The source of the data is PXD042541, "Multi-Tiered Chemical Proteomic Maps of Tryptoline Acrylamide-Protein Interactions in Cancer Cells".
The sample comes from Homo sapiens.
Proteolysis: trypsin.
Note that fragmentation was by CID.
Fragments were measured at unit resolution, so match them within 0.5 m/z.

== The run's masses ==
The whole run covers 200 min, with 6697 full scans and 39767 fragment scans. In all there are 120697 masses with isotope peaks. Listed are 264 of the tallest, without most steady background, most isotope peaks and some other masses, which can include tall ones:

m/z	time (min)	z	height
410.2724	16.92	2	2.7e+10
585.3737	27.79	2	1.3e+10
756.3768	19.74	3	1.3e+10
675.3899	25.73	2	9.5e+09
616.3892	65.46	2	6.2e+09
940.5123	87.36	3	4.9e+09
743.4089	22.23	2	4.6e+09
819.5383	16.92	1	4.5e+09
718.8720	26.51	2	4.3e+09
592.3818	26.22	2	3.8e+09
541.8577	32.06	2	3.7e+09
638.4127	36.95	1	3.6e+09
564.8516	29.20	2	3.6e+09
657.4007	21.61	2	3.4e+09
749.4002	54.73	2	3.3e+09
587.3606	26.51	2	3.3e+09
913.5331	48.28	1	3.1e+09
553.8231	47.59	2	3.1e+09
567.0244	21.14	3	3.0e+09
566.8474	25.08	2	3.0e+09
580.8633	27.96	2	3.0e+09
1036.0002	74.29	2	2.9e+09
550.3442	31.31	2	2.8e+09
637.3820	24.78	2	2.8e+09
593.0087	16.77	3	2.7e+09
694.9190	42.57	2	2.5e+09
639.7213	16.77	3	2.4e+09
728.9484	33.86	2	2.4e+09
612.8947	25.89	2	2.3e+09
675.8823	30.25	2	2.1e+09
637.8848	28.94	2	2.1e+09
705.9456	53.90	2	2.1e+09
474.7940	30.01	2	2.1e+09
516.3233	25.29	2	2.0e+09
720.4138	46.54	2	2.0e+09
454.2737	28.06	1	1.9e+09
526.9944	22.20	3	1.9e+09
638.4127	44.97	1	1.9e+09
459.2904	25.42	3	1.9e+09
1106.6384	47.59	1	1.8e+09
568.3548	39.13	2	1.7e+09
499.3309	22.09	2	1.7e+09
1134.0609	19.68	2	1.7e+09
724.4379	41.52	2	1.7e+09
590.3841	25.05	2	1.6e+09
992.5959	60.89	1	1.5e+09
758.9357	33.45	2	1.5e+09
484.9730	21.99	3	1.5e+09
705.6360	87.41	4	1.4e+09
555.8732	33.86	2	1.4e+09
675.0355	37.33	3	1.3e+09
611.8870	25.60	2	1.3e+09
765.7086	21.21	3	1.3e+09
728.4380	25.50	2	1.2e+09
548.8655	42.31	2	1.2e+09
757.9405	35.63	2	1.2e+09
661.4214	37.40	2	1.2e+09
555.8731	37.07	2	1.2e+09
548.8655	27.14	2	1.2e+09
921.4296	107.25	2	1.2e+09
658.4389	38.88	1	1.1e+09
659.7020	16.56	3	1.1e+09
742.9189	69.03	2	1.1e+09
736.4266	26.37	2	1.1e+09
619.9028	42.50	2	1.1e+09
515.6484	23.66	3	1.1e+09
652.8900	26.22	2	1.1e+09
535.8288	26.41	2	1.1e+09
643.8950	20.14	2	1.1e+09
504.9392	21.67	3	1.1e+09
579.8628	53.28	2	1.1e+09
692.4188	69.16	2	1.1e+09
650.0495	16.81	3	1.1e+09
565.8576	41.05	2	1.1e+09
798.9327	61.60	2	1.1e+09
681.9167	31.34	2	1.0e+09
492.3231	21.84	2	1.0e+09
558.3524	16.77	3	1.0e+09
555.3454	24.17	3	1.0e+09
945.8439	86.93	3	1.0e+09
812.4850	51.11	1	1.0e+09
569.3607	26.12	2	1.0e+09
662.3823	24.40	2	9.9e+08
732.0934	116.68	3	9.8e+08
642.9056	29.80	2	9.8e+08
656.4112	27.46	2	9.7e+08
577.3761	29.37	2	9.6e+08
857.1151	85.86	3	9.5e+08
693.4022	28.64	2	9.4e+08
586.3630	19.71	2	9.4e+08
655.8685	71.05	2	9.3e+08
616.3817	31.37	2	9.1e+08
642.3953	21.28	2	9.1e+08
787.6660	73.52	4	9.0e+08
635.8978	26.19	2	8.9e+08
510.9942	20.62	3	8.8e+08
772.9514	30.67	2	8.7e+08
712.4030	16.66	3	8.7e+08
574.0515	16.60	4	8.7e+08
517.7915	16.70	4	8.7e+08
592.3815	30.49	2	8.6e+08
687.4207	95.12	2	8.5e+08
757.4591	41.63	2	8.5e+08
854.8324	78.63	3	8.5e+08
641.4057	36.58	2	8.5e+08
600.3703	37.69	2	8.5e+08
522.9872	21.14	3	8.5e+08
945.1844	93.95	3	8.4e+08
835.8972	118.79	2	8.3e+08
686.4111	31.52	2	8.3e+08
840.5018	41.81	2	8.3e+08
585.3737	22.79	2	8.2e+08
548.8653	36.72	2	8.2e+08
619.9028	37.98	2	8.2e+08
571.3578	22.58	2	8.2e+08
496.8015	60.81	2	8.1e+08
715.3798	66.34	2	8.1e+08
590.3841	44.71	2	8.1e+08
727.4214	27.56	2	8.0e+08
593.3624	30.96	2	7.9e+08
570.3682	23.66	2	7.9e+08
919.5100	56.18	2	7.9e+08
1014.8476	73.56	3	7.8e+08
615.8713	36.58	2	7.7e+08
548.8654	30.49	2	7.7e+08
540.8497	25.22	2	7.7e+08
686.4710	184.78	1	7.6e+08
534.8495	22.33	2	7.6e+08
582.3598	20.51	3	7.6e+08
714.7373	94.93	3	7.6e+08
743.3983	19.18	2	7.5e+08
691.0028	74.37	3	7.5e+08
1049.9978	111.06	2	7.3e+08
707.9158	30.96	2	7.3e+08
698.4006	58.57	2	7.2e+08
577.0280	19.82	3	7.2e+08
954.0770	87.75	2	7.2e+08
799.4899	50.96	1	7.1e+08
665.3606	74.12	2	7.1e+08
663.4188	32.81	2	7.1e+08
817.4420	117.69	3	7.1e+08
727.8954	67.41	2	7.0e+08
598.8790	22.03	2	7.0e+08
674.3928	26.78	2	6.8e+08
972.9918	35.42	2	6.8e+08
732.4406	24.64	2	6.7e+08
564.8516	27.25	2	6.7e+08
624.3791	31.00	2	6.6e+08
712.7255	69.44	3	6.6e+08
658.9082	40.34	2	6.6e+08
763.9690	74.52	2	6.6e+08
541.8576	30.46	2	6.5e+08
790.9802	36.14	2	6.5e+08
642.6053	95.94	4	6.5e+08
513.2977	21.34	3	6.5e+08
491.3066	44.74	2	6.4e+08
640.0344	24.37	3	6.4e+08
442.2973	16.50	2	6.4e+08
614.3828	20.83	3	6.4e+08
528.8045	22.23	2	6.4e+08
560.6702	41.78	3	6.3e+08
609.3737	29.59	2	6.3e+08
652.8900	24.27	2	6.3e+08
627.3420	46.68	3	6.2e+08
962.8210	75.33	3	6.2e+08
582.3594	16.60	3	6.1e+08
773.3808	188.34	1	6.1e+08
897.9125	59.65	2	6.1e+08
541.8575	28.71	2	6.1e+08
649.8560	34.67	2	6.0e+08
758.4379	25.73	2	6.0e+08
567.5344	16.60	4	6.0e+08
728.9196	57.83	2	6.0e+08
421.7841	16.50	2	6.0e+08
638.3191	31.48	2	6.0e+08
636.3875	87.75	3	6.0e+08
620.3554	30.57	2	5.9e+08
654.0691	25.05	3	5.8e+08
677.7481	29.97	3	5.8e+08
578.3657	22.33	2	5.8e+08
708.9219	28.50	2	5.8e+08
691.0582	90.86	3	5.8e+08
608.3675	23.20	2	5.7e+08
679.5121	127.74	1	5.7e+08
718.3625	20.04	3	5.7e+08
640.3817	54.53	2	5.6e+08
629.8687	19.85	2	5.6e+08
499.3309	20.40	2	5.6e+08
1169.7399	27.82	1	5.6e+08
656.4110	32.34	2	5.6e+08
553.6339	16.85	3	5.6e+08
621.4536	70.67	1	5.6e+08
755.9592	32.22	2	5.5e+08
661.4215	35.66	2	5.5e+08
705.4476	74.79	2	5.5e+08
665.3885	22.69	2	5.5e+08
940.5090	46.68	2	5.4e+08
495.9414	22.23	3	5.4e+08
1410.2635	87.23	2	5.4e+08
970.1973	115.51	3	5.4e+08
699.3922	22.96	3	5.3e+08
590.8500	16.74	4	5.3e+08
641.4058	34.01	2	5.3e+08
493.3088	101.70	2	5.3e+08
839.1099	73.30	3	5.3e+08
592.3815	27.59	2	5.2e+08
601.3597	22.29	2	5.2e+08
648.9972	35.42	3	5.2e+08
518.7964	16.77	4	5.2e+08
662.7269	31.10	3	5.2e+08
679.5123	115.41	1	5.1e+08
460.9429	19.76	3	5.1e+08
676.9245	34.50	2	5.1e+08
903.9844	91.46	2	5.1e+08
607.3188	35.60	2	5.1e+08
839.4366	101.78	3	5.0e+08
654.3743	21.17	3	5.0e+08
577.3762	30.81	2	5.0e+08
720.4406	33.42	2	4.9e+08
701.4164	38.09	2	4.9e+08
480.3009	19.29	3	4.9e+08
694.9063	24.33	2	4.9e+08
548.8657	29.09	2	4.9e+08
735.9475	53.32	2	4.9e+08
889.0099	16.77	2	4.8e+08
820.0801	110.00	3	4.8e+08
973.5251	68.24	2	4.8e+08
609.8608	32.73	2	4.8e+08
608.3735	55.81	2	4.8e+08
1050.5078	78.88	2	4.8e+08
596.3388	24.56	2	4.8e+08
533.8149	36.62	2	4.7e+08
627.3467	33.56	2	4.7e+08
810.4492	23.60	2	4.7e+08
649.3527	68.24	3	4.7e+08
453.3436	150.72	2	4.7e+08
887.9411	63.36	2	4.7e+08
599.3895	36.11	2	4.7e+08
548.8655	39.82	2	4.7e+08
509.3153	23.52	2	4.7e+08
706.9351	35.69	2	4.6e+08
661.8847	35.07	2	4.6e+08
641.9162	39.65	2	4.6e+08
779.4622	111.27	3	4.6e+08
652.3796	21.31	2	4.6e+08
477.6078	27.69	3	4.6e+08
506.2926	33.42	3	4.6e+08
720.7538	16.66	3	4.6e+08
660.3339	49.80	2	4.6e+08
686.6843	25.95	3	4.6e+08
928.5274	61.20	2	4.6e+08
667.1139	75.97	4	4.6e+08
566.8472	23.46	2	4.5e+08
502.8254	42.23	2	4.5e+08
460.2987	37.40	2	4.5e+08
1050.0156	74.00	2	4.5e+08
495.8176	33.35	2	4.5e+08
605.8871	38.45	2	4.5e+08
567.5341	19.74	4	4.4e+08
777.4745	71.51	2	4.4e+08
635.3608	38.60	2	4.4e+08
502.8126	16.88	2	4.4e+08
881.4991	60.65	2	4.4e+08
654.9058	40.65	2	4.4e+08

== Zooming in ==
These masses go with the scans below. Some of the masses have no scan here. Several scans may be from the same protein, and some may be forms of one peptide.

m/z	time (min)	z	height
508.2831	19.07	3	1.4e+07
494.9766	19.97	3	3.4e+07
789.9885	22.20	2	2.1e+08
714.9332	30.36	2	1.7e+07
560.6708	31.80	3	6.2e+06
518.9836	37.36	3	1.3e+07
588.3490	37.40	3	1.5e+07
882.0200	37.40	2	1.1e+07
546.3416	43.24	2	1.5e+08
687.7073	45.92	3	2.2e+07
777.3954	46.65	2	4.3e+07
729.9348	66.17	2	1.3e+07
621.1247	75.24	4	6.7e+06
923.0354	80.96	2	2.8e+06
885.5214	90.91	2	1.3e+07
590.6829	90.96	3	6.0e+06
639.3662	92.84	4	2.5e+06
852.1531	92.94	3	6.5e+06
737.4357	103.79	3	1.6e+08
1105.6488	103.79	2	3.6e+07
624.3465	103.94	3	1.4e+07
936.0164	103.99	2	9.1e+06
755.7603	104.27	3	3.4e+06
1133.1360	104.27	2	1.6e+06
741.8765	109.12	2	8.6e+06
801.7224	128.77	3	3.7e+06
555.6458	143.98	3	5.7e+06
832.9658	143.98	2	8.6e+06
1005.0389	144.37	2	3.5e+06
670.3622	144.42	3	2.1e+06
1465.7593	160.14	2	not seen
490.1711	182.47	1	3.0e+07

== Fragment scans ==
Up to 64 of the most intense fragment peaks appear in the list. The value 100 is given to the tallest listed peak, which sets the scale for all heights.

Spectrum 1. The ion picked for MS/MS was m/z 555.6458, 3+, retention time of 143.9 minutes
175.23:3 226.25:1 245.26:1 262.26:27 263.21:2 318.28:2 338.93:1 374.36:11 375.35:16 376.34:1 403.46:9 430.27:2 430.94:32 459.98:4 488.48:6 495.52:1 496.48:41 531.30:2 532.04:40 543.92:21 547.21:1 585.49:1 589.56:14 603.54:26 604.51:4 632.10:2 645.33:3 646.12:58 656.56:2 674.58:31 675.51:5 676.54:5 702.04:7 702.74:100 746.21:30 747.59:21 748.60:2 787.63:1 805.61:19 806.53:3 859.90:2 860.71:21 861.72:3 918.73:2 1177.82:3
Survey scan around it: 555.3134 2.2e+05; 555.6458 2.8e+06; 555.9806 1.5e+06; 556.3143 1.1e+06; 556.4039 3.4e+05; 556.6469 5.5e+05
Best match: (tmtpro)-LEEALMADILSR
Probability correct: 0.99
Fragment ions:
m/z 175.23: y(1)
m/z 262.26: y(2)
m/z 374.36: b(4)²⁺
m/z 375.35: y(3)
m/z 376.34: y(3) 13C
m/z 403.46: y(7)²⁺
m/z 430.94: b(5)²⁺
m/z 459.98: y(8)²⁺
m/z 488.48: y(4)
m/z 496.48: b(6)²⁺
m/z 532.04: b(7)²⁺
m/z 589.56: b(8)²⁺
m/z 603.54: y(5)
m/z 604.51: y(5) 13C
m/z 646.12: b(9)²⁺
m/z 674.58: y(6)
m/z 675.51: y(6) 13C
m/z 676.54: b(3)
m/z 702.74: b(10)²⁺
m/z 746.21: b(11)²⁺
m/z 747.59: b(4)
m/z 748.60: b(4) 13C
m/z 805.61: y(7)
m/z 806.53: y(7) 13C
m/z 860.71: b(5)
m/z 861.72: b(5) 13C
m/z 918.73: y(8)
m/z 1177.82: b(8)

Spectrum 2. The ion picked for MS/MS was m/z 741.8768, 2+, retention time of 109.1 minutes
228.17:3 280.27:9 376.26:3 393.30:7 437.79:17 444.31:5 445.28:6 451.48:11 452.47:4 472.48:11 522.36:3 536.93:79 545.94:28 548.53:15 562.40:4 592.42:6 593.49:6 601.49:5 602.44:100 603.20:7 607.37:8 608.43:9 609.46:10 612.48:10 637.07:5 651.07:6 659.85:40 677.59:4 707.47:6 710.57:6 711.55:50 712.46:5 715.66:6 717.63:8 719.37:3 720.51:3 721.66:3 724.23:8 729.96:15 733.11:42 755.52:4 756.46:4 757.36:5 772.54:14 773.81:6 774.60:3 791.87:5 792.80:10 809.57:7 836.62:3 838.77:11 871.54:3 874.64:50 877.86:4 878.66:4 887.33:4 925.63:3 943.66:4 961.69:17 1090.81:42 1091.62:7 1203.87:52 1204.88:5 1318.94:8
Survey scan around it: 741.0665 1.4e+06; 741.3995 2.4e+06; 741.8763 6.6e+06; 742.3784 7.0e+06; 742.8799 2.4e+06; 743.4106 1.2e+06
Best match: (tmtpro)-SGYVYSELNF
Probability correct: 0.99
Fragment ions:
m/z 280.27: y(2)
m/z 376.26: y(3)-NH3
m/z 393.30: y(3)
m/z 522.36: y(4)
m/z 592.42: y(5)-NH3
m/z 609.46: y(5)
m/z 612.48: b(3)
m/z 711.55: b(4)
m/z 712.46: b(4) 13C
m/z 733.11: p-H2O²⁺
m/z 755.52: y(6)-NH3
m/z 772.54: y(6)
m/z 871.54: y(7)
m/z 874.64: b(5)
m/z 943.66: b(6)-H2O
m/z 961.69: b(6)
m/z 1090.81: b(7)
m/z 1203.87: b(8)
m/z 1204.88: b(8) 13C

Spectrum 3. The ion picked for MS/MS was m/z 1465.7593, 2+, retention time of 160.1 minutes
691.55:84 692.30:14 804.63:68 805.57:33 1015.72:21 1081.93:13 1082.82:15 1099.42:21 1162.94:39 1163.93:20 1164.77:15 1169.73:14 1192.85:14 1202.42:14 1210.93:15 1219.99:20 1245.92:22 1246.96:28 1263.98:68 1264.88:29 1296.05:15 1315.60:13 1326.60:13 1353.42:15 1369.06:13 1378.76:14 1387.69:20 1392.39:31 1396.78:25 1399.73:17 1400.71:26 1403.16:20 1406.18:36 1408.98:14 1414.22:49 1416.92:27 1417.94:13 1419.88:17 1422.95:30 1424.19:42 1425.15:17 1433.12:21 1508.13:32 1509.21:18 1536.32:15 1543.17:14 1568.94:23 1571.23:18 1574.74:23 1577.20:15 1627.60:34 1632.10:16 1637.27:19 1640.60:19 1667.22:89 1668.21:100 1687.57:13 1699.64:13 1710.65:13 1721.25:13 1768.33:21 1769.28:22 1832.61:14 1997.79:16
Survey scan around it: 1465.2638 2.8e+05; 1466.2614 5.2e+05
Best match: (tmtpro)-SLADLPNFTPFPDEWTVEDK(tmtpro) isolated at M+1
Probability correct: 0.55
Fragment ions:
m/z 691.55: b(4)
m/z 804.63: b(5)
m/z 805.57: b(5) 13C
m/z 1015.72: b(7)
m/z 1081.93: y(6)
m/z 1162.94: b(8)
m/z 1163.93: b(8) 13C
m/z 1192.85: y(7)-H2O
m/z 1210.93: y(7)
m/z 1245.92: b(9)-H2O
m/z 1246.96: b(9)-NH3
m/z 1263.98: b(9)
m/z 1264.88: b(9) 13C
m/z 1422.95: y(9)
m/z 1508.13: b(11)
m/z 1509.21: b(11) 13C
m/z 1667.22: y(11)
m/z 1668.21: y(11) 13C
m/z 1768.33: y(12)
m/z 1769.28: y(12) 13C

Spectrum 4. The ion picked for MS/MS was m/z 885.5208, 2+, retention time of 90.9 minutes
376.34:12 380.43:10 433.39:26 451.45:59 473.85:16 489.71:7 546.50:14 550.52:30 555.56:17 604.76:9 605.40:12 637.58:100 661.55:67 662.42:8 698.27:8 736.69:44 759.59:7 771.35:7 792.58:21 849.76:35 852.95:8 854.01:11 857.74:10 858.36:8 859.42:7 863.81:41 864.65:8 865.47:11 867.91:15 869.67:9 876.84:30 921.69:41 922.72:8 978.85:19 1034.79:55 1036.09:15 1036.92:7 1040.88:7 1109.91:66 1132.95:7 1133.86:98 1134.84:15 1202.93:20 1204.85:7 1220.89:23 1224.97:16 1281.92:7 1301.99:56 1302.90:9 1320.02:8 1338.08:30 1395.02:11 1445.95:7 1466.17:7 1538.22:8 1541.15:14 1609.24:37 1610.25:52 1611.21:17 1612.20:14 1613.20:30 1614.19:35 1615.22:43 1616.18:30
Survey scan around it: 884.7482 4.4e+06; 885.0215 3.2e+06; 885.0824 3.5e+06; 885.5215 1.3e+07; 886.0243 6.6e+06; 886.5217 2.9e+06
Best match: (tmtpro)-QLDMELVSVK(tmtpro)
Probability correct: 0.99
Fragment ions:
m/z 433.39: b(1)
m/z 451.45: y(1)
m/z 546.50: b(2)
m/z 550.52: y(2)
m/z 555.56: y(7)²⁺
m/z 637.58: y(3)
m/z 661.55: b(3)
m/z 662.42: b(3) 13C
m/z 736.69: y(4)
m/z 792.58: b(4)
m/z 849.76: y(5)
m/z 876.84: p-H2O²⁺
m/z 921.69: b(5)
m/z 922.72: b(5) 13C
m/z 978.85: y(6)
m/z 1034.79: b(6)
m/z 1109.91: y(7)
m/z 1133.86: b(7)
m/z 1134.84: b(7) 13C
m/z 1202.93: b(8)-H2O
m/z 1220.89: b(8)
m/z 1224.97: y(8)
m/z 1301.99: b(9)-H2O
m/z 1320.02: b(9) or y(9)-H2O
m/z 1338.08: y(9)

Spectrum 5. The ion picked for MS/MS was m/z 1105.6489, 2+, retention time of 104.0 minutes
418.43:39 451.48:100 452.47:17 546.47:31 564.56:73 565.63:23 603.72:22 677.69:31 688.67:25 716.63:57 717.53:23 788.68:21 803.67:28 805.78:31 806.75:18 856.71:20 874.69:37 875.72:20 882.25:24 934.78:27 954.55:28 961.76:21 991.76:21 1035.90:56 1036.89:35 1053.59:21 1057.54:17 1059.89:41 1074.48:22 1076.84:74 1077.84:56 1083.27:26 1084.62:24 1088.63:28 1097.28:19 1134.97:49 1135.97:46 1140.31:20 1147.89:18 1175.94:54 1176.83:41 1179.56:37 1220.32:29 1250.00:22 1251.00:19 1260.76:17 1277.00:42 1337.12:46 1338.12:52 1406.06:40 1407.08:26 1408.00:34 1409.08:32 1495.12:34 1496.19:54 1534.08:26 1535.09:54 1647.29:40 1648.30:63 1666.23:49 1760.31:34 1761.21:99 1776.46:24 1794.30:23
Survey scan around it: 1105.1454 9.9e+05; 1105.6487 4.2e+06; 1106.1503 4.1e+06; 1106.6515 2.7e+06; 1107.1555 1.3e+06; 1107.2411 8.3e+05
Best match: (tmtpro)-LQGLSASDVTEQIIK(tmtpro)
Probability correct: 0.99
Fragment ions:
m/z 418.43: b(1)
m/z 451.48: y(1)
m/z 452.47: y(1) 13C
m/z 546.47: b(2)
m/z 564.56: y(2)
m/z 565.63: y(2) 13C
m/z 603.72: b(3)
m/z 677.69: y(3)
m/z 688.67: a(4)
m/z 716.63: b(4)
m/z 717.53: b(4) 13C
m/z 788.68: y(4)-NH3
m/z 803.67: b(5)
m/z 805.78: y(4)
m/z 806.75: y(4) 13C
m/z 856.71: b(6)-H2O
m/z 874.69: b(6)
m/z 875.72: b(6) 13C
m/z 934.78: y(5)
m/z 961.76: b(7)
m/z 1035.90: y(6)
m/z 1036.89: y(6) 13C
m/z 1076.84: b(8)
m/z 1077.84: b(8) 13C
m/z 1134.97: y(7)
m/z 1147.89: a(9)
m/z 1175.94: b(9)
m/z 1176.83: b(9) 13C
m/z 1250.00: y(8)
m/z 1251.00: y(8) 13C
m/z 1277.00: b(10)
m/z 1337.12: y(9)
m/z 1406.06: b(11)
m/z 1407.08: b(11) 13C
m/z 1408.00: y(10)
m/z 1409.08: y(10) 13C
m/z 1495.12: y(11)
m/z 1534.08: b(12)
m/z 1647.29: b(13)
m/z 1760.31: b(14)

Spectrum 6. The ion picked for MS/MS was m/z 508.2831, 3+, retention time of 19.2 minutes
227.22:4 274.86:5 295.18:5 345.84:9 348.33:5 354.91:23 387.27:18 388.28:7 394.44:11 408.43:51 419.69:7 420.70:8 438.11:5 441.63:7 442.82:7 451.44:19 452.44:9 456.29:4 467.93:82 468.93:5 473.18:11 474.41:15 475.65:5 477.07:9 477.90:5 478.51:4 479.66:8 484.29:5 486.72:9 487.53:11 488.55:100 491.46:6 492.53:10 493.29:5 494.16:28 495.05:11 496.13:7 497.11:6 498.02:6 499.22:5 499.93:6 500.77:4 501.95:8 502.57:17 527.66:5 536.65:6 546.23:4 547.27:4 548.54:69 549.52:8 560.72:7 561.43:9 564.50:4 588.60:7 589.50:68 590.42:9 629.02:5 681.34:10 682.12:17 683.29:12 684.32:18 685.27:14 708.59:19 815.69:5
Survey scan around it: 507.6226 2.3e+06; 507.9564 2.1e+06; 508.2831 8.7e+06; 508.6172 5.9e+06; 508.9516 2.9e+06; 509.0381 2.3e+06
Best match: (tmtpro)-FHPEC(cam)PK(tmtpro)
Probability correct: 0.99
Fragment ions:
m/z 274.86: y(2)²⁺
m/z 354.91: y(3)²⁺
m/z 408.43: b(4)²⁺
m/z 451.44: y(1)
m/z 467.93: y(5)²⁺
m/z 488.55: b(5)²⁺
m/z 502.57: p-H2O³⁺
m/z 548.54: y(2)
m/z 549.52: y(2) 13C
m/z 561.43: a(2)
m/z 589.50: b(2)
m/z 590.42: b(2) 13C
m/z 708.59: y(3)
m/z 815.69: b(4)

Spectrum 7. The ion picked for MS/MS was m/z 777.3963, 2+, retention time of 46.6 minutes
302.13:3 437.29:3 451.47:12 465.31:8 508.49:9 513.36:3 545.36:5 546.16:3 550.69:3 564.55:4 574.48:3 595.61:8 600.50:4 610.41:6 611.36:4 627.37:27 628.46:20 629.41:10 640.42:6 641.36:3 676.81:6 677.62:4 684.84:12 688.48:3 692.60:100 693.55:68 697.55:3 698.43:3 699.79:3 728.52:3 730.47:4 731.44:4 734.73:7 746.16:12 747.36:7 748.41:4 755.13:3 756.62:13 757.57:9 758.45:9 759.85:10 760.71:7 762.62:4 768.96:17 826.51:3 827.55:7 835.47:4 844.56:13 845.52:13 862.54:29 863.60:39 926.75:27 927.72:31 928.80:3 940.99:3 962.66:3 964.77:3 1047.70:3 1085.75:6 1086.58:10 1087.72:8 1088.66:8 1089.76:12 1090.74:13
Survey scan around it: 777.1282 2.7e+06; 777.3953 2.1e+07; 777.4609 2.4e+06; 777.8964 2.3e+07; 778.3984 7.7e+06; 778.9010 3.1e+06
Best match: SDVYYFSPSGK(tmtpro)
Probability correct: 0.99
Fragment ions:
m/z 437.29: a(4)
m/z 451.47: y(1)
m/z 465.31: b(4)
m/z 508.49: y(2)
m/z 595.61: y(3)
m/z 610.41: b(5)-H2O
m/z 628.46: b(5)
m/z 629.41: b(5) 13C
m/z 692.60: y(4)
m/z 762.62: y(5)-NH3
m/z 844.56: b(7)-H2O
m/z 862.54: b(7)
m/z 926.75: y(6)
m/z 1089.76: y(7)

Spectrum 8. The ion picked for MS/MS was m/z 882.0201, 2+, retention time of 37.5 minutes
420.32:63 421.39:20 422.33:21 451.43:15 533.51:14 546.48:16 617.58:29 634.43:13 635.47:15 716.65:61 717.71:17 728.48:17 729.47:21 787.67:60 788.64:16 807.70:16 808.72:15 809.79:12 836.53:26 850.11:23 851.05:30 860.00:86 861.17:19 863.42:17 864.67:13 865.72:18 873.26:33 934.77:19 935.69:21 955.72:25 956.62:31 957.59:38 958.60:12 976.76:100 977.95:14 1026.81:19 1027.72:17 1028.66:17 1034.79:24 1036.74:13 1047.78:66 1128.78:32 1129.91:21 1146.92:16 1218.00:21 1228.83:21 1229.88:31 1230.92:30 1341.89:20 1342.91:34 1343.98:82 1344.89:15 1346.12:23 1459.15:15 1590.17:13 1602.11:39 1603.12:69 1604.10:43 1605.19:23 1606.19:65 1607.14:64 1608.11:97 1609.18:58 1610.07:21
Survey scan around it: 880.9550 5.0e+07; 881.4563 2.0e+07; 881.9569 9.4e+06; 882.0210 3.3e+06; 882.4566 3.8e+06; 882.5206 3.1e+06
Best match: (tmtpro)-LGAAVAPEGNQK(tmtpro)
Probability correct: 0.99
Fragment ions:
m/z 451.43: y(1)
m/z 546.48: b(3)
m/z 617.58: b(4)
m/z 716.65: b(5)
m/z 717.71: b(5) 13C
m/z 787.67: b(6)
m/z 788.64: b(6) 13C
m/z 873.26: p-H2O²⁺
m/z 976.76: y(6)
m/z 977.95: y(6) 13C
m/z 1047.78: y(7)
m/z 1146.92: y(8)

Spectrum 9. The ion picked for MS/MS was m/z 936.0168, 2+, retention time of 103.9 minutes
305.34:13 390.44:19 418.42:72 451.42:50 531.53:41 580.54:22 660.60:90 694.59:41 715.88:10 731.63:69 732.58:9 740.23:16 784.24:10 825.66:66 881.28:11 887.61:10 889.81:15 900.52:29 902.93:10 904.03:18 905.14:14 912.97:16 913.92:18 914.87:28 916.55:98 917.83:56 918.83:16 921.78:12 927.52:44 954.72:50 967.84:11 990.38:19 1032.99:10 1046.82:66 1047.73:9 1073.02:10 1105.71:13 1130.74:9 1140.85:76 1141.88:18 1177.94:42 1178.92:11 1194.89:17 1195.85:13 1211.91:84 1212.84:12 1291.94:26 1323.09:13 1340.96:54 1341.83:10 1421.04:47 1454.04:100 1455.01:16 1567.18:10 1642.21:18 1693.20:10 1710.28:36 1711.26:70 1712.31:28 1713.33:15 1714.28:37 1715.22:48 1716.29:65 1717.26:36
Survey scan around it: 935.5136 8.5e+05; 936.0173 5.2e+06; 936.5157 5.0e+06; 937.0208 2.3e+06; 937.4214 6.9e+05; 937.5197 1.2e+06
Best match: (tmtpro)-ILEAWEMNEK(tmtpro)
Probability correct: 0.99
Fragment ions:
m/z 390.44: a(1)
m/z 418.42: b(1)
m/z 451.42: y(1)
m/z 531.53: b(2)
m/z 580.54: y(2)
m/z 660.60: b(3)
m/z 694.59: y(3)
m/z 731.63: b(4)
m/z 732.58: b(4) 13C
m/z 825.66: y(4)
m/z 889.81: a(5)
m/z 917.83: b(5)
m/z 918.83: b(5) 13C
m/z 954.72: y(5)
m/z 1046.82: b(6)
m/z 1047.73: b(6) 13C
m/z 1140.85: y(6)
m/z 1141.88: y(6) 13C
m/z 1177.94: b(7)
m/z 1178.92: b(7) 13C
m/z 1194.89: y(7)-NH3
m/z 1195.85: y(7)-NH3 13C
m/z 1211.91: y(7)
m/z 1212.84: y(7) 13C
m/z 1291.94: b(8)
m/z 1340.96: y(8)
m/z 1341.83: y(8) 13C
m/z 1421.04: b(9)
m/z 1454.04: y(9)
m/z 1455.01: y(9) 13C

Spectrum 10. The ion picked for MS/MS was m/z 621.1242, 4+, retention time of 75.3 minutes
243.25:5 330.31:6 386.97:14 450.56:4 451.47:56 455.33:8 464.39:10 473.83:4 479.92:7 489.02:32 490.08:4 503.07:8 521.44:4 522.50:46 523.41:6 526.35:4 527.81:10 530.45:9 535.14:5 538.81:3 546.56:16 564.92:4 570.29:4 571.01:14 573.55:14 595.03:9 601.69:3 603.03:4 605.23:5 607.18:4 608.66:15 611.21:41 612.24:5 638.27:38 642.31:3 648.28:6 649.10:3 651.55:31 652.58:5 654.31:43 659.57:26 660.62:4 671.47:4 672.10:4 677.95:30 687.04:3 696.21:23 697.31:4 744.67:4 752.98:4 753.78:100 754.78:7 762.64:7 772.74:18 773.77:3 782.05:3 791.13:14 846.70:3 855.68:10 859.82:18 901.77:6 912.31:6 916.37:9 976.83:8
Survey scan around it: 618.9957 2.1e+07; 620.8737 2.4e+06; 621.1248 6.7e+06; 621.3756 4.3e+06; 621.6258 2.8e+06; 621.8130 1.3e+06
Best match: (tmtpro)-QLILEGK(tmtpro)DPDLEAK(tmtpro)
Probability correct: 0.99
Fragment ions:
m/z 386.97: b(4)²⁺
m/z 451.47: y(1)
m/z 489.02: y(6)²⁺
m/z 522.50: y(2)
m/z 523.41: y(2) 13C
m/z 527.81: y(9)³⁺
m/z 546.56: y(7)²⁺ or b(2)
m/z 571.01: y(10)³⁺
m/z 608.66: y(11)³⁺
m/z 651.55: y(3)
m/z 652.58: y(3) 13C
m/z 659.57: b(3)
m/z 660.62: b(3) 13C
m/z 696.21: b(7)²⁺
m/z 753.78: b(8)²⁺
m/z 762.64: y(8)²⁺
m/z 772.74: b(4)
m/z 773.77: b(4) 13C
m/z 791.13: y(9)²⁺
m/z 855.68: y(10)²⁺
m/z 859.82: b(10)²⁺
m/z 901.77: b(5)
m/z 912.31: y(11)²⁺
m/z 916.37: b(11)²⁺
m/z 976.83: y(6)

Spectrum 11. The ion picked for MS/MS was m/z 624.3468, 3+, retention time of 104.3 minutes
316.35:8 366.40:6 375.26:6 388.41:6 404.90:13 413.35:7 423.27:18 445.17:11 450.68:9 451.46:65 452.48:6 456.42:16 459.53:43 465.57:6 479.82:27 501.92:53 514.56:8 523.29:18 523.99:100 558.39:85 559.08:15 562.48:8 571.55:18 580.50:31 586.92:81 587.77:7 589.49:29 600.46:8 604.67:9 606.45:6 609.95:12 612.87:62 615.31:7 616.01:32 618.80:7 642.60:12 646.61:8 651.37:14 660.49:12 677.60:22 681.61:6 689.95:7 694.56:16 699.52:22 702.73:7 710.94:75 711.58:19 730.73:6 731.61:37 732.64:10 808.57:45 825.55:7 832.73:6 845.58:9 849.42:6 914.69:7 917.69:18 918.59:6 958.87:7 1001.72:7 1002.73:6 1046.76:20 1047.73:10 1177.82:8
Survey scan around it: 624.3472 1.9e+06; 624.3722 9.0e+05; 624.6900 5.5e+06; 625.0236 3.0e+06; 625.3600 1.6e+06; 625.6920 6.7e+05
Same neutral mass as scan 9, at another charge and at about the same time. The peaks in common include that scan's b(4), b(5), b(6), b(7), y(1), y(2), y(3) and y(4).
Best match: (tmtpro)-ILEAWEMNEK(tmtpro)
Probability correct: 0.99
Fragment ions:
m/z 413.35: y(4)²⁺
m/z 450.68: b(5)-H2O²⁺
m/z 451.46: y(1)
m/z 452.48: y(1) 13C
m/z 459.53: b(5)²⁺
m/z 523.99: b(6)²⁺
m/z 580.50: y(2)
m/z 589.49: b(7)²⁺
m/z 606.45: y(7)²⁺
m/z 642.60: b(3)-H2O
m/z 646.61: b(8)²⁺
m/z 660.49: b(3)
m/z 677.60: y(3)-NH3
m/z 694.56: y(3)
m/z 710.94: b(9)²⁺
m/z 731.61: b(4)
m/z 732.64: b(4) 13C
m/z 808.57: y(4)-NH3
m/z 825.55: y(4)
m/z 917.69: b(5)
m/z 918.59: b(5) 13C
m/z 1046.76: b(6)
m/z 1047.73: b(6) 13C
m/z 1177.82: b(7)

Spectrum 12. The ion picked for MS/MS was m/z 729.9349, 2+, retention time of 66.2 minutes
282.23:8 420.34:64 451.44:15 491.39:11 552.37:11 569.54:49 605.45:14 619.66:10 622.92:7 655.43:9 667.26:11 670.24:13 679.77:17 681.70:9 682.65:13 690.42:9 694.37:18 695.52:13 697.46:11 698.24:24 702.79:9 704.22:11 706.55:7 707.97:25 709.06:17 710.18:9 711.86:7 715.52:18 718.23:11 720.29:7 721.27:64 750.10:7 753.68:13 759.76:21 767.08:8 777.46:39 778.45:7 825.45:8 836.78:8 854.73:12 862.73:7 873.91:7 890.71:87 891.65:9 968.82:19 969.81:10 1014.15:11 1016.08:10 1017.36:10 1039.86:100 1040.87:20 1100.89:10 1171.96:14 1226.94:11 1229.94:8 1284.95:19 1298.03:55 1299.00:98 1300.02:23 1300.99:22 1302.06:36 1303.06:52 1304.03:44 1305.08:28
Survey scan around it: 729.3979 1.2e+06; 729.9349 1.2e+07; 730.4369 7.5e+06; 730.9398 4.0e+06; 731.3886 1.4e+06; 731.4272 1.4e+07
Best match: (tmtpro)-DANTALPLALR
Probability correct: 0.99
Fragment ions:
m/z 420.34: b(1)
m/z 491.39: b(2)
m/z 569.54: y(5)
m/z 605.45: b(3)
m/z 682.65: y(6)
m/z 706.55: b(4)
m/z 721.27: p-H2O²⁺
m/z 753.68: y(7)
m/z 777.46: b(5)
m/z 778.45: b(5) 13C
m/z 836.78: y(8)-H2O
m/z 854.73: y(8)
m/z 862.73: a(6)
m/z 890.71: b(6)
m/z 891.65: b(6) 13C
m/z 968.82: y(9)
m/z 969.81: y(9) 13C
m/z 1039.86: y(10)
m/z 1040.87: y(10) 13C
m/z 1100.89: b(8)
m/z 1171.96: b(9)
m/z 1284.95: b(10)

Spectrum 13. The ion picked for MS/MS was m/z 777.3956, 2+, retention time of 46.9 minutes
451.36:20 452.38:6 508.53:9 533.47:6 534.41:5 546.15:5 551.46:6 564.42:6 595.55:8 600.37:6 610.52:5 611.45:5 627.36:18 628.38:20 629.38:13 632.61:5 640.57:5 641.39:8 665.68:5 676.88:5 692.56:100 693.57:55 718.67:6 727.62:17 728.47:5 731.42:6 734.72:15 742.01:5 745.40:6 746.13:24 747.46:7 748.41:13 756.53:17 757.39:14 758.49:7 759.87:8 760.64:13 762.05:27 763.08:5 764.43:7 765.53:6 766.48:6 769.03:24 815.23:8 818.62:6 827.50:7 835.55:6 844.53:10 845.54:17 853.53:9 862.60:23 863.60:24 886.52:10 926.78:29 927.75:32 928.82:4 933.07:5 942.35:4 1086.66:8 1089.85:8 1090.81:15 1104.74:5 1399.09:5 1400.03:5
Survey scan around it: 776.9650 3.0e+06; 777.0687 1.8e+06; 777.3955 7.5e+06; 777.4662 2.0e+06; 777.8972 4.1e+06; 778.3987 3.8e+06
The same precursor as scan 7 and at about the same time. Shared peaks include that scan's b(5), b(7), y(1), y(2), y(3), y(4), y(6) and y(7).
Best match: SDVYYFSPSGK(tmtpro)
Probability correct: 0.99
Fragment ions:
m/z 451.36: y(1)
m/z 452.38: y(1) 13C
m/z 508.53: y(2)
m/z 595.55: y(3)
m/z 600.37: a(5)
m/z 610.52: b(5)-H2O
m/z 628.38: b(5)
m/z 692.56: y(4)
m/z 693.57: y(4) 13C
m/z 747.46: a(6)
m/z 844.53: b(7)-H2O
m/z 862.60: b(7)
m/z 926.78: y(6)
m/z 1089.85: y(7)

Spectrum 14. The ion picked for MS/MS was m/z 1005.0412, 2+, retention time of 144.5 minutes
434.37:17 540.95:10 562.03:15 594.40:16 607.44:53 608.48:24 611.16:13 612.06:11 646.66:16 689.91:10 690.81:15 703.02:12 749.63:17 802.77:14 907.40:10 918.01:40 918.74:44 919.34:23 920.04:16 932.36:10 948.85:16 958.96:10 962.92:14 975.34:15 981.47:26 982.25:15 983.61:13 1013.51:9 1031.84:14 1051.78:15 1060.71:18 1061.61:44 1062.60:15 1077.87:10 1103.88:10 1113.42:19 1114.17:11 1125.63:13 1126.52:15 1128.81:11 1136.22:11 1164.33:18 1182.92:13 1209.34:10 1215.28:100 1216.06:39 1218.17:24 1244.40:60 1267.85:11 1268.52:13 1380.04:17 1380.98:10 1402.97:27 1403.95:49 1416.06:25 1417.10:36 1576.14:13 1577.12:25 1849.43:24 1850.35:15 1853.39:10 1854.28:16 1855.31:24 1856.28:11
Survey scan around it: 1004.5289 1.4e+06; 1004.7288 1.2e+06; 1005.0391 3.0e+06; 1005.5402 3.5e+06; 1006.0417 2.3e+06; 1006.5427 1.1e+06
Best match: (tmtpro)-EC(cam)PQLELLDLAFTR
Probability correct: 0.90
Fragment ions:
m/z 434.37: b(1)
m/z 594.40: b(2)
m/z 607.44: y(5)
m/z 608.48: y(5) 13C
m/z 1061.61: b(6)
m/z 1062.60: b(6) 13C

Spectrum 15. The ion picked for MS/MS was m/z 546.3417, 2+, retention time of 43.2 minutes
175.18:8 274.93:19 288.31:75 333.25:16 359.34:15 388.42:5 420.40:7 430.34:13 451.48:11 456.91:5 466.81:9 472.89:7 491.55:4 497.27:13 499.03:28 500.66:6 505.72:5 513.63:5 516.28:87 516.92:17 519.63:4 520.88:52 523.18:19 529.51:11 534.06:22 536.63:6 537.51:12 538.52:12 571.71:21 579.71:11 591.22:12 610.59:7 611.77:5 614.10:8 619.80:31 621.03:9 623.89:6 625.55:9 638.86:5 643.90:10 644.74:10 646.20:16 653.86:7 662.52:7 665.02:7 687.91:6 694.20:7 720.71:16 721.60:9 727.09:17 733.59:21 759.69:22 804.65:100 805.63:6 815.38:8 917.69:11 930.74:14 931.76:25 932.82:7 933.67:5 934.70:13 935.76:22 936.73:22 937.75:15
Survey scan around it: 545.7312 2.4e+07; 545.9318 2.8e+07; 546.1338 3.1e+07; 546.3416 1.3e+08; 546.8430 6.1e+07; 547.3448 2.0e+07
Best match: unknown

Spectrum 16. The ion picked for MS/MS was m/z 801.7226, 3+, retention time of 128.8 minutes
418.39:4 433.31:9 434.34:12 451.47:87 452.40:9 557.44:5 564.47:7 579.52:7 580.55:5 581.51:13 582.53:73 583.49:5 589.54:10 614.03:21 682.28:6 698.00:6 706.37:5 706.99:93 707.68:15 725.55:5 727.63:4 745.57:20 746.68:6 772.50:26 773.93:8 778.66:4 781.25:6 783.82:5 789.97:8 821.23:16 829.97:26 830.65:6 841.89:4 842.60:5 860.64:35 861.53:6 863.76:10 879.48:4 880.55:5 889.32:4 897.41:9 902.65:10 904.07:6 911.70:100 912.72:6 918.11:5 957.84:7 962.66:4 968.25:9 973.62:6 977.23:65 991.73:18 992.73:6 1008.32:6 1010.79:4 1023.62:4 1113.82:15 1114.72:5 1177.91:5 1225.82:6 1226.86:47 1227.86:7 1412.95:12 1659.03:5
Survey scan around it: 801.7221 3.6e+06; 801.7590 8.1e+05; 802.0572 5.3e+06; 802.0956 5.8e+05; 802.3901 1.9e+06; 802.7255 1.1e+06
Best match: (tmtpro)-EFGSADSDLWMDYMK(tmtpro)
Probability correct: 0.99
Fragment ions:
m/z 434.34: b(1)
m/z 451.47: y(1)
m/z 452.40: y(1) 13C
m/z 557.44: b(8)²⁺
m/z 581.51: b(2)
m/z 582.53: y(2)
m/z 583.49: y(2) 13C
m/z 589.54: y(6)²⁺
m/z 614.03: b(9)²⁺
m/z 698.00: b(10)-H2O²⁺
m/z 706.99: b(10)²⁺
m/z 725.55: b(4)
m/z 727.63: y(3)-H2O
m/z 745.57: y(3)
m/z 746.68: y(3) 13C
m/z 772.50: b(11)²⁺
m/z 778.66: b(5)-H2O
m/z 821.23: b(12)-H2O²⁺
m/z 829.97: b(12)²⁺
m/z 842.60: y(4)-H2O
m/z 860.64: y(4)
m/z 861.53: y(4) 13C
m/z 902.65: b(13)-H2O²⁺
m/z 911.70: b(6) or b(13)²⁺
m/z 968.25: b(14)-H2O²⁺
m/z 973.62: y(5)-H2O
m/z 977.23: b(14)²⁺
m/z 991.73: y(5)
m/z 992.73: y(5) 13C
m/z 1113.82: b(8)
m/z 1114.72: b(8) 13C
m/z 1177.91: y(6)
m/z 1226.86: b(9)
m/z 1227.86: b(9) 13C
m/z 1412.95: b(10)
m/z 1659.03: b(12)

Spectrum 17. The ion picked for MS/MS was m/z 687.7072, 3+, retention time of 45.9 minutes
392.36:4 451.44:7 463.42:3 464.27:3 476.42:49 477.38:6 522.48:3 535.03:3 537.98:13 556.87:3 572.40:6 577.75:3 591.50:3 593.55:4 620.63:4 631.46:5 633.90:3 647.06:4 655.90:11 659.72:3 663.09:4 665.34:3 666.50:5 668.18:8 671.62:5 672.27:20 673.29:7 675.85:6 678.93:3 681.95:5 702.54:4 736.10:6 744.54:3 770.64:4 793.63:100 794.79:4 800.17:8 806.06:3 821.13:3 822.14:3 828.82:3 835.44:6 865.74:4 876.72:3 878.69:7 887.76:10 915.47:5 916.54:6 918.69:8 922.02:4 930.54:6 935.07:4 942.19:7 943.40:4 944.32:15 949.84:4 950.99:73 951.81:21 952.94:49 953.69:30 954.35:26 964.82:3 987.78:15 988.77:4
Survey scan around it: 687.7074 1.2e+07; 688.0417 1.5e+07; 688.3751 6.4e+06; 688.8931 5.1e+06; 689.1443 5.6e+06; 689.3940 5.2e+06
Best match: (tmtpro)-SAPAASERPLWDTSLR
Probability correct: 0.99
Fragment ions:
m/z 392.36: b(1)
m/z 463.42: b(2)
m/z 476.42: y(4)
m/z 477.38: y(4) 13C
m/z 537.98: b(8)²⁺
m/z 591.50: y(5)
m/z 631.46: b(4)
m/z 702.54: b(5)
m/z 793.63: b(12)²⁺
m/z 887.76: b(14)²⁺
m/z 918.69: b(7)
m/z 944.32: b(15)²⁺
m/z 987.78: y(8)
m/z 988.77: y(8) 13C

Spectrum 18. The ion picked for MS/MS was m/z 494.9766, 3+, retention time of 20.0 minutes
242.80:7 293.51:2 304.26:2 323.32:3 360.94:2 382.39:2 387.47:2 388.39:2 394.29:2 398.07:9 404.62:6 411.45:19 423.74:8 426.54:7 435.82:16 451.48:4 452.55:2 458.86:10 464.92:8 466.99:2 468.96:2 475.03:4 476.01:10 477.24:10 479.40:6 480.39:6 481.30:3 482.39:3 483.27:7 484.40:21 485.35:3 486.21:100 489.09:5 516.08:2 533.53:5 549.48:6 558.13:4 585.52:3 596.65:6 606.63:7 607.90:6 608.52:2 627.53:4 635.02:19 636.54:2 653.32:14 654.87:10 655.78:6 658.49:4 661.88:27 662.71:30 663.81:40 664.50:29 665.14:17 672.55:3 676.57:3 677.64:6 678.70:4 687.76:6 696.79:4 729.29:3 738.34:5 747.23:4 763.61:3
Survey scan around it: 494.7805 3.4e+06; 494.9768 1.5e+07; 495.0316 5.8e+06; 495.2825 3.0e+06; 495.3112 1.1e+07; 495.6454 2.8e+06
Best match: (tmtpro)-VEETLK(tmtpro)R
Probability correct: 0.90
Fragment ions:
m/z 404.62: b(1)
m/z 411.45: y(4)²⁺
m/z 476.01: y(5)²⁺
m/z 533.53: b(2)
m/z 662.71: b(3)
m/z 763.61: b(4)

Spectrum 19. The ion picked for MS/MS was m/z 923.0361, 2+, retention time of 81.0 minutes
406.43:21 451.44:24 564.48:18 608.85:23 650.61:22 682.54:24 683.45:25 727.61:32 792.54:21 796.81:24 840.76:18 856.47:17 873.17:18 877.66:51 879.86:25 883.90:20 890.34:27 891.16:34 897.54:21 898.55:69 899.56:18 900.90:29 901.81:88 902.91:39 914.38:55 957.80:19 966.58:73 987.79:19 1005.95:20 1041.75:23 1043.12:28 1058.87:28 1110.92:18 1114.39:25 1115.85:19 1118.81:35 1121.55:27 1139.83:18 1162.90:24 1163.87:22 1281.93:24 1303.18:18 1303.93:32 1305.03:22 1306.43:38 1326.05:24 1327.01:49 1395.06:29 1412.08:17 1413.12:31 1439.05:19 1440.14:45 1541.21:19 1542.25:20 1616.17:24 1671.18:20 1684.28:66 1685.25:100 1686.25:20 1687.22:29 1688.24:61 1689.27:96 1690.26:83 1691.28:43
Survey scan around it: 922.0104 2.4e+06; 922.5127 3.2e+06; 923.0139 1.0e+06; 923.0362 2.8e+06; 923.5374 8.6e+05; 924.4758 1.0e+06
Best match: (tmtpro)-TEDNLQIYLK(tmtpro)
Probability correct: 0.80
Fragment ions:
m/z 406.43: b(1)
m/z 451.44: y(1)
m/z 564.48: y(2)
m/z 650.61: b(3)
m/z 727.61: y(3)
m/z 840.76: y(4)
m/z 877.66: b(5)
m/z 914.38: p-H2O²⁺
m/z 1118.81: b(7)
m/z 1281.93: b(8)
m/z 1395.06: b(9)
m/z 1440.14: y(9)

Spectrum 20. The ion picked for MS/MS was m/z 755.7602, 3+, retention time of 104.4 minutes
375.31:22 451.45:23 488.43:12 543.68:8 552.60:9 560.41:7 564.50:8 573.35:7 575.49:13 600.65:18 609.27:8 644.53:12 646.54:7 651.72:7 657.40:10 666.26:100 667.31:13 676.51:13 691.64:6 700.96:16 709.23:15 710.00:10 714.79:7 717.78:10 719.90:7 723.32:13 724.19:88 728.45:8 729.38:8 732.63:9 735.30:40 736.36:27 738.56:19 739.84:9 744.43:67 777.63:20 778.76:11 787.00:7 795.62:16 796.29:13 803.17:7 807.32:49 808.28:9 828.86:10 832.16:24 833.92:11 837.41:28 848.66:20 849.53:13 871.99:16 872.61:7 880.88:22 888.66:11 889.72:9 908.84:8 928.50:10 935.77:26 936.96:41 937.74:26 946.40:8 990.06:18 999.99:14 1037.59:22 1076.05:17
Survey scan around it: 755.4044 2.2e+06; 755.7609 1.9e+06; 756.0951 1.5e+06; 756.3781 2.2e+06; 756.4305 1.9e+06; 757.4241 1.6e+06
Best match: (tmtpro)-EVLLENTNLSATTSLSLR
Probability correct: 0.90
Fragment ions:
m/z 375.31: y(3)
m/z 488.43: y(4)
m/z 575.49: y(5)
m/z 646.54: b(3)
m/z 666.26: b(9)²⁺
m/z 676.51: y(6)
m/z 777.63: y(7)
m/z 778.76: y(7) 13C
m/z 795.62: b(12)²⁺
m/z 848.66: y(8)
m/z 849.53: y(8) 13C
m/z 888.66: b(5)
m/z 935.77: y(9)
m/z 936.96: b(15)-H2O²⁺
m/z 946.40: b(15)²⁺

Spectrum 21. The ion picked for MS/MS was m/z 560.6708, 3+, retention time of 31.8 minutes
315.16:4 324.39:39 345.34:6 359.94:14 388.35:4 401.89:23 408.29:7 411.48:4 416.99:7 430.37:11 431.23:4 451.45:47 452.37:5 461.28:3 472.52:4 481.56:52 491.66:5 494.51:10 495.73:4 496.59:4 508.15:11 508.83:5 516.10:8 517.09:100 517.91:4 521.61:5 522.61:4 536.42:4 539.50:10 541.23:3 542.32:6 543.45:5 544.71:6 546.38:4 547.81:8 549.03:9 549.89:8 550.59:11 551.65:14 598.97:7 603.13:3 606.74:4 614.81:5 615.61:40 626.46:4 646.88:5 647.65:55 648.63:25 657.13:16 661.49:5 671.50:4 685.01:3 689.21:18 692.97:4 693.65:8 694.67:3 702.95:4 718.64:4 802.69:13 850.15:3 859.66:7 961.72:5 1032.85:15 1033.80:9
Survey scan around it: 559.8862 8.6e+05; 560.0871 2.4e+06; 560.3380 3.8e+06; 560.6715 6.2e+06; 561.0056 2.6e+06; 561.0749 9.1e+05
Best match: (tmtpro)-QQQLGQELK(tmtpro)
Probability correct: 0.95
Fragment ions:
m/z 401.89: b(4)²⁺
m/z 411.48: y(4)²⁺
m/z 430.37: b(5)²⁺
m/z 451.45: y(1)
m/z 452.37: y(1) 13C
m/z 494.51: b(6)²⁺
m/z 551.65: y(7)-H2O²⁺
m/z 615.61: b(8)²⁺
m/z 661.49: a(3)
m/z 671.50: b(3)-H2O
m/z 693.65: y(3)
m/z 694.67: y(3) 13C
m/z 802.69: b(4)
m/z 859.66: b(5)

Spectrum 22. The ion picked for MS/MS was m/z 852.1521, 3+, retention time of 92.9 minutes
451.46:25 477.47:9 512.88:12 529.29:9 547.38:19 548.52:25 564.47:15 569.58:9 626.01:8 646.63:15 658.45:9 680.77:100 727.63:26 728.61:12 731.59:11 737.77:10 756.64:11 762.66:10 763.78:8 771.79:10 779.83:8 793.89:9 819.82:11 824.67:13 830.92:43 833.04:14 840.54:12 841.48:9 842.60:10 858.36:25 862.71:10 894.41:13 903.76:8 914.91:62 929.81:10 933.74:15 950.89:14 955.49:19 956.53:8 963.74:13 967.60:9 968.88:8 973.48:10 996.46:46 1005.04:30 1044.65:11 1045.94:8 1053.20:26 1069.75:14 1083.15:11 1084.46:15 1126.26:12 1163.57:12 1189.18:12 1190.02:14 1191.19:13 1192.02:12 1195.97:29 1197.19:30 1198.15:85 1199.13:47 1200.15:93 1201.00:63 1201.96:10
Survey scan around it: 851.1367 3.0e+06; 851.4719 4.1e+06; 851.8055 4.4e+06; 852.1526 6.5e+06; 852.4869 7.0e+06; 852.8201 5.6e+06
Best match: (tmtpro)-LEVPDRTEDNLQIYLK(tmtpro)
Probability correct: 0.99
Fragment ions:
m/z 451.46: y(1)
m/z 547.38: b(2)
m/z 564.47: y(2)
m/z 646.63: b(3)
m/z 680.77: b(9)²⁺
m/z 727.63: y(3)
m/z 728.61: y(3) 13C
m/z 737.77: b(10)²⁺
m/z 840.54: y(4) or b(5)-H2O
m/z 858.36: b(12)²⁺
m/z 914.91: b(13)²⁺
m/z 955.49: y(13)²⁺
m/z 968.88: y(5)
m/z 996.46: b(14)²⁺
m/z 1005.04: y(14)²⁺
m/z 1195.97: y(7)

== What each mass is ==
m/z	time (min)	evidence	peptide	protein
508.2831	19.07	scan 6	(tmtpro)-FHPEC(cam)PK(tmtpro)	UTP6
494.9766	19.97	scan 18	(tmtpro)-VEETLK(tmtpro)R	DDX49 (or a close relative)
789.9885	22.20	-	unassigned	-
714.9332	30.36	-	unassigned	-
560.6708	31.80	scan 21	(tmtpro)-QQQLGQELK(tmtpro)	E2F2
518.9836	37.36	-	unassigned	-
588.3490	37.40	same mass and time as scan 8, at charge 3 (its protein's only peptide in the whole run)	(tmtpro)-LGAAVAPEGNQK(tmtpro)	DMAC2 (rests on one peptide)
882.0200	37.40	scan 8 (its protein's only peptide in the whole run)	(tmtpro)-LGAAVAPEGNQK(tmtpro)	DMAC2 (rests on one peptide)
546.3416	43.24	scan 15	unassigned	-
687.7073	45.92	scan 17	(tmtpro)-SAPAASERPLWDTSLR	AP5Z1
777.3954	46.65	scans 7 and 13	SDVYYFSPSGK(tmtpro)	MBD2
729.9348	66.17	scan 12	(tmtpro)-DANTALPLALR	AP5Z1
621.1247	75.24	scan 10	(tmtpro)-QLILEGK(tmtpro)DPDLEAK(tmtpro)	DDX49
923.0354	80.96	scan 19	(tmtpro)-TEDNLQIYLK(tmtpro) (uncertain)	E2F2, if the peptide is right
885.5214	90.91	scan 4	(tmtpro)-QLDMELVSVK(tmtpro)	RCOR1
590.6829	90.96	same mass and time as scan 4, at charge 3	(tmtpro)-QLDMELVSVK(tmtpro)	RCOR1
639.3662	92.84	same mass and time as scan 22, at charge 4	(tmtpro)-LEVPDRTEDNLQIYLK(tmtpro)	E2F2
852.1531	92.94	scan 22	(tmtpro)-LEVPDRTEDNLQIYLK(tmtpro)	E2F2
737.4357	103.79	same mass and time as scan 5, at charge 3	(tmtpro)-LQGLSASDVTEQIIK(tmtpro)	MBD2
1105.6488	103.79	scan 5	(tmtpro)-LQGLSASDVTEQIIK(tmtpro)	MBD2
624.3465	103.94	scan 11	(tmtpro)-ILEAWEMNEK(tmtpro)	PPP6R3
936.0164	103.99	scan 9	(tmtpro)-ILEAWEMNEK(tmtpro)	PPP6R3
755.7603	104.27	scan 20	(tmtpro)-EVLLENTNLSATTSLSLR	SKIC2
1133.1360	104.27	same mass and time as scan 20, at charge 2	(tmtpro)-EVLLENTNLSATTSLSLR	SKIC2
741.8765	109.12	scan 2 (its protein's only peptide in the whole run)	(tmtpro)-SGYVYSELNF	MILR1 (rests on one peptide)
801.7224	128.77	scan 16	(tmtpro)-EFGSADSDLWMDYMK(tmtpro)	UTP6
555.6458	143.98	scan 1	(tmtpro)-LEEALMADILSR	MBD2
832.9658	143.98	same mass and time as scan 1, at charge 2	(tmtpro)-LEEALMADILSR	MBD2
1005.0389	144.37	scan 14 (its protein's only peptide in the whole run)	(tmtpro)-EC(cam)PQLELLDLAFTR	CD180 (rests on one peptide)
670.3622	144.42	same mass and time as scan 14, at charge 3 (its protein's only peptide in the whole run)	(tmtpro)-EC(cam)PQLELLDLAFTR	CD180 (rests on one peptide)
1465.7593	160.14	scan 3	(tmtpro)-SLADLPNFTPFPDEWTVEDK(tmtpro) isolated at M+1 (uncertain)	RCOR1 (or a close relative), if the peptide is right
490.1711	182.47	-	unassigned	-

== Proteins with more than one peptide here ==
- Scans 1, 5, 7 and 13: 3 peptides of Methyl-CpG-binding domain protein 2 (MBD2, Q9UBB5). These scans cover residues 175-185, 287-301 and 383-394 of its 411 residues.
- Scans 6 and 16: 2 peptides of U3 small nucleolar RNA-associated protein 6 homolog (UTP6, Q9NYH9). These scans cover residues 171-177 and 539-553 of its 597 residues.
- Scans 10 and 18: 2 peptides of Probable ATP-dependent RNA helicase DDX49 (DDX49, Q9Y6V7). These scans cover residues 415-428 and 447-453 of its 483 residues. 1 of the peptides could also come from a close relative.
- Scans 12 and 17: 2 peptides of AP-5 complex subunit zeta-1 (AP5Z1, O43299). These scans cover residues 486-501 and 782-792 of its 807 residues.
- Scans 21 and 22: 2 peptides of Transcription factor E2F2 (E2F2, Q14209). These scans cover residues 207-215 and 277-292 of its 437 residues. Scan 19 may belong here too.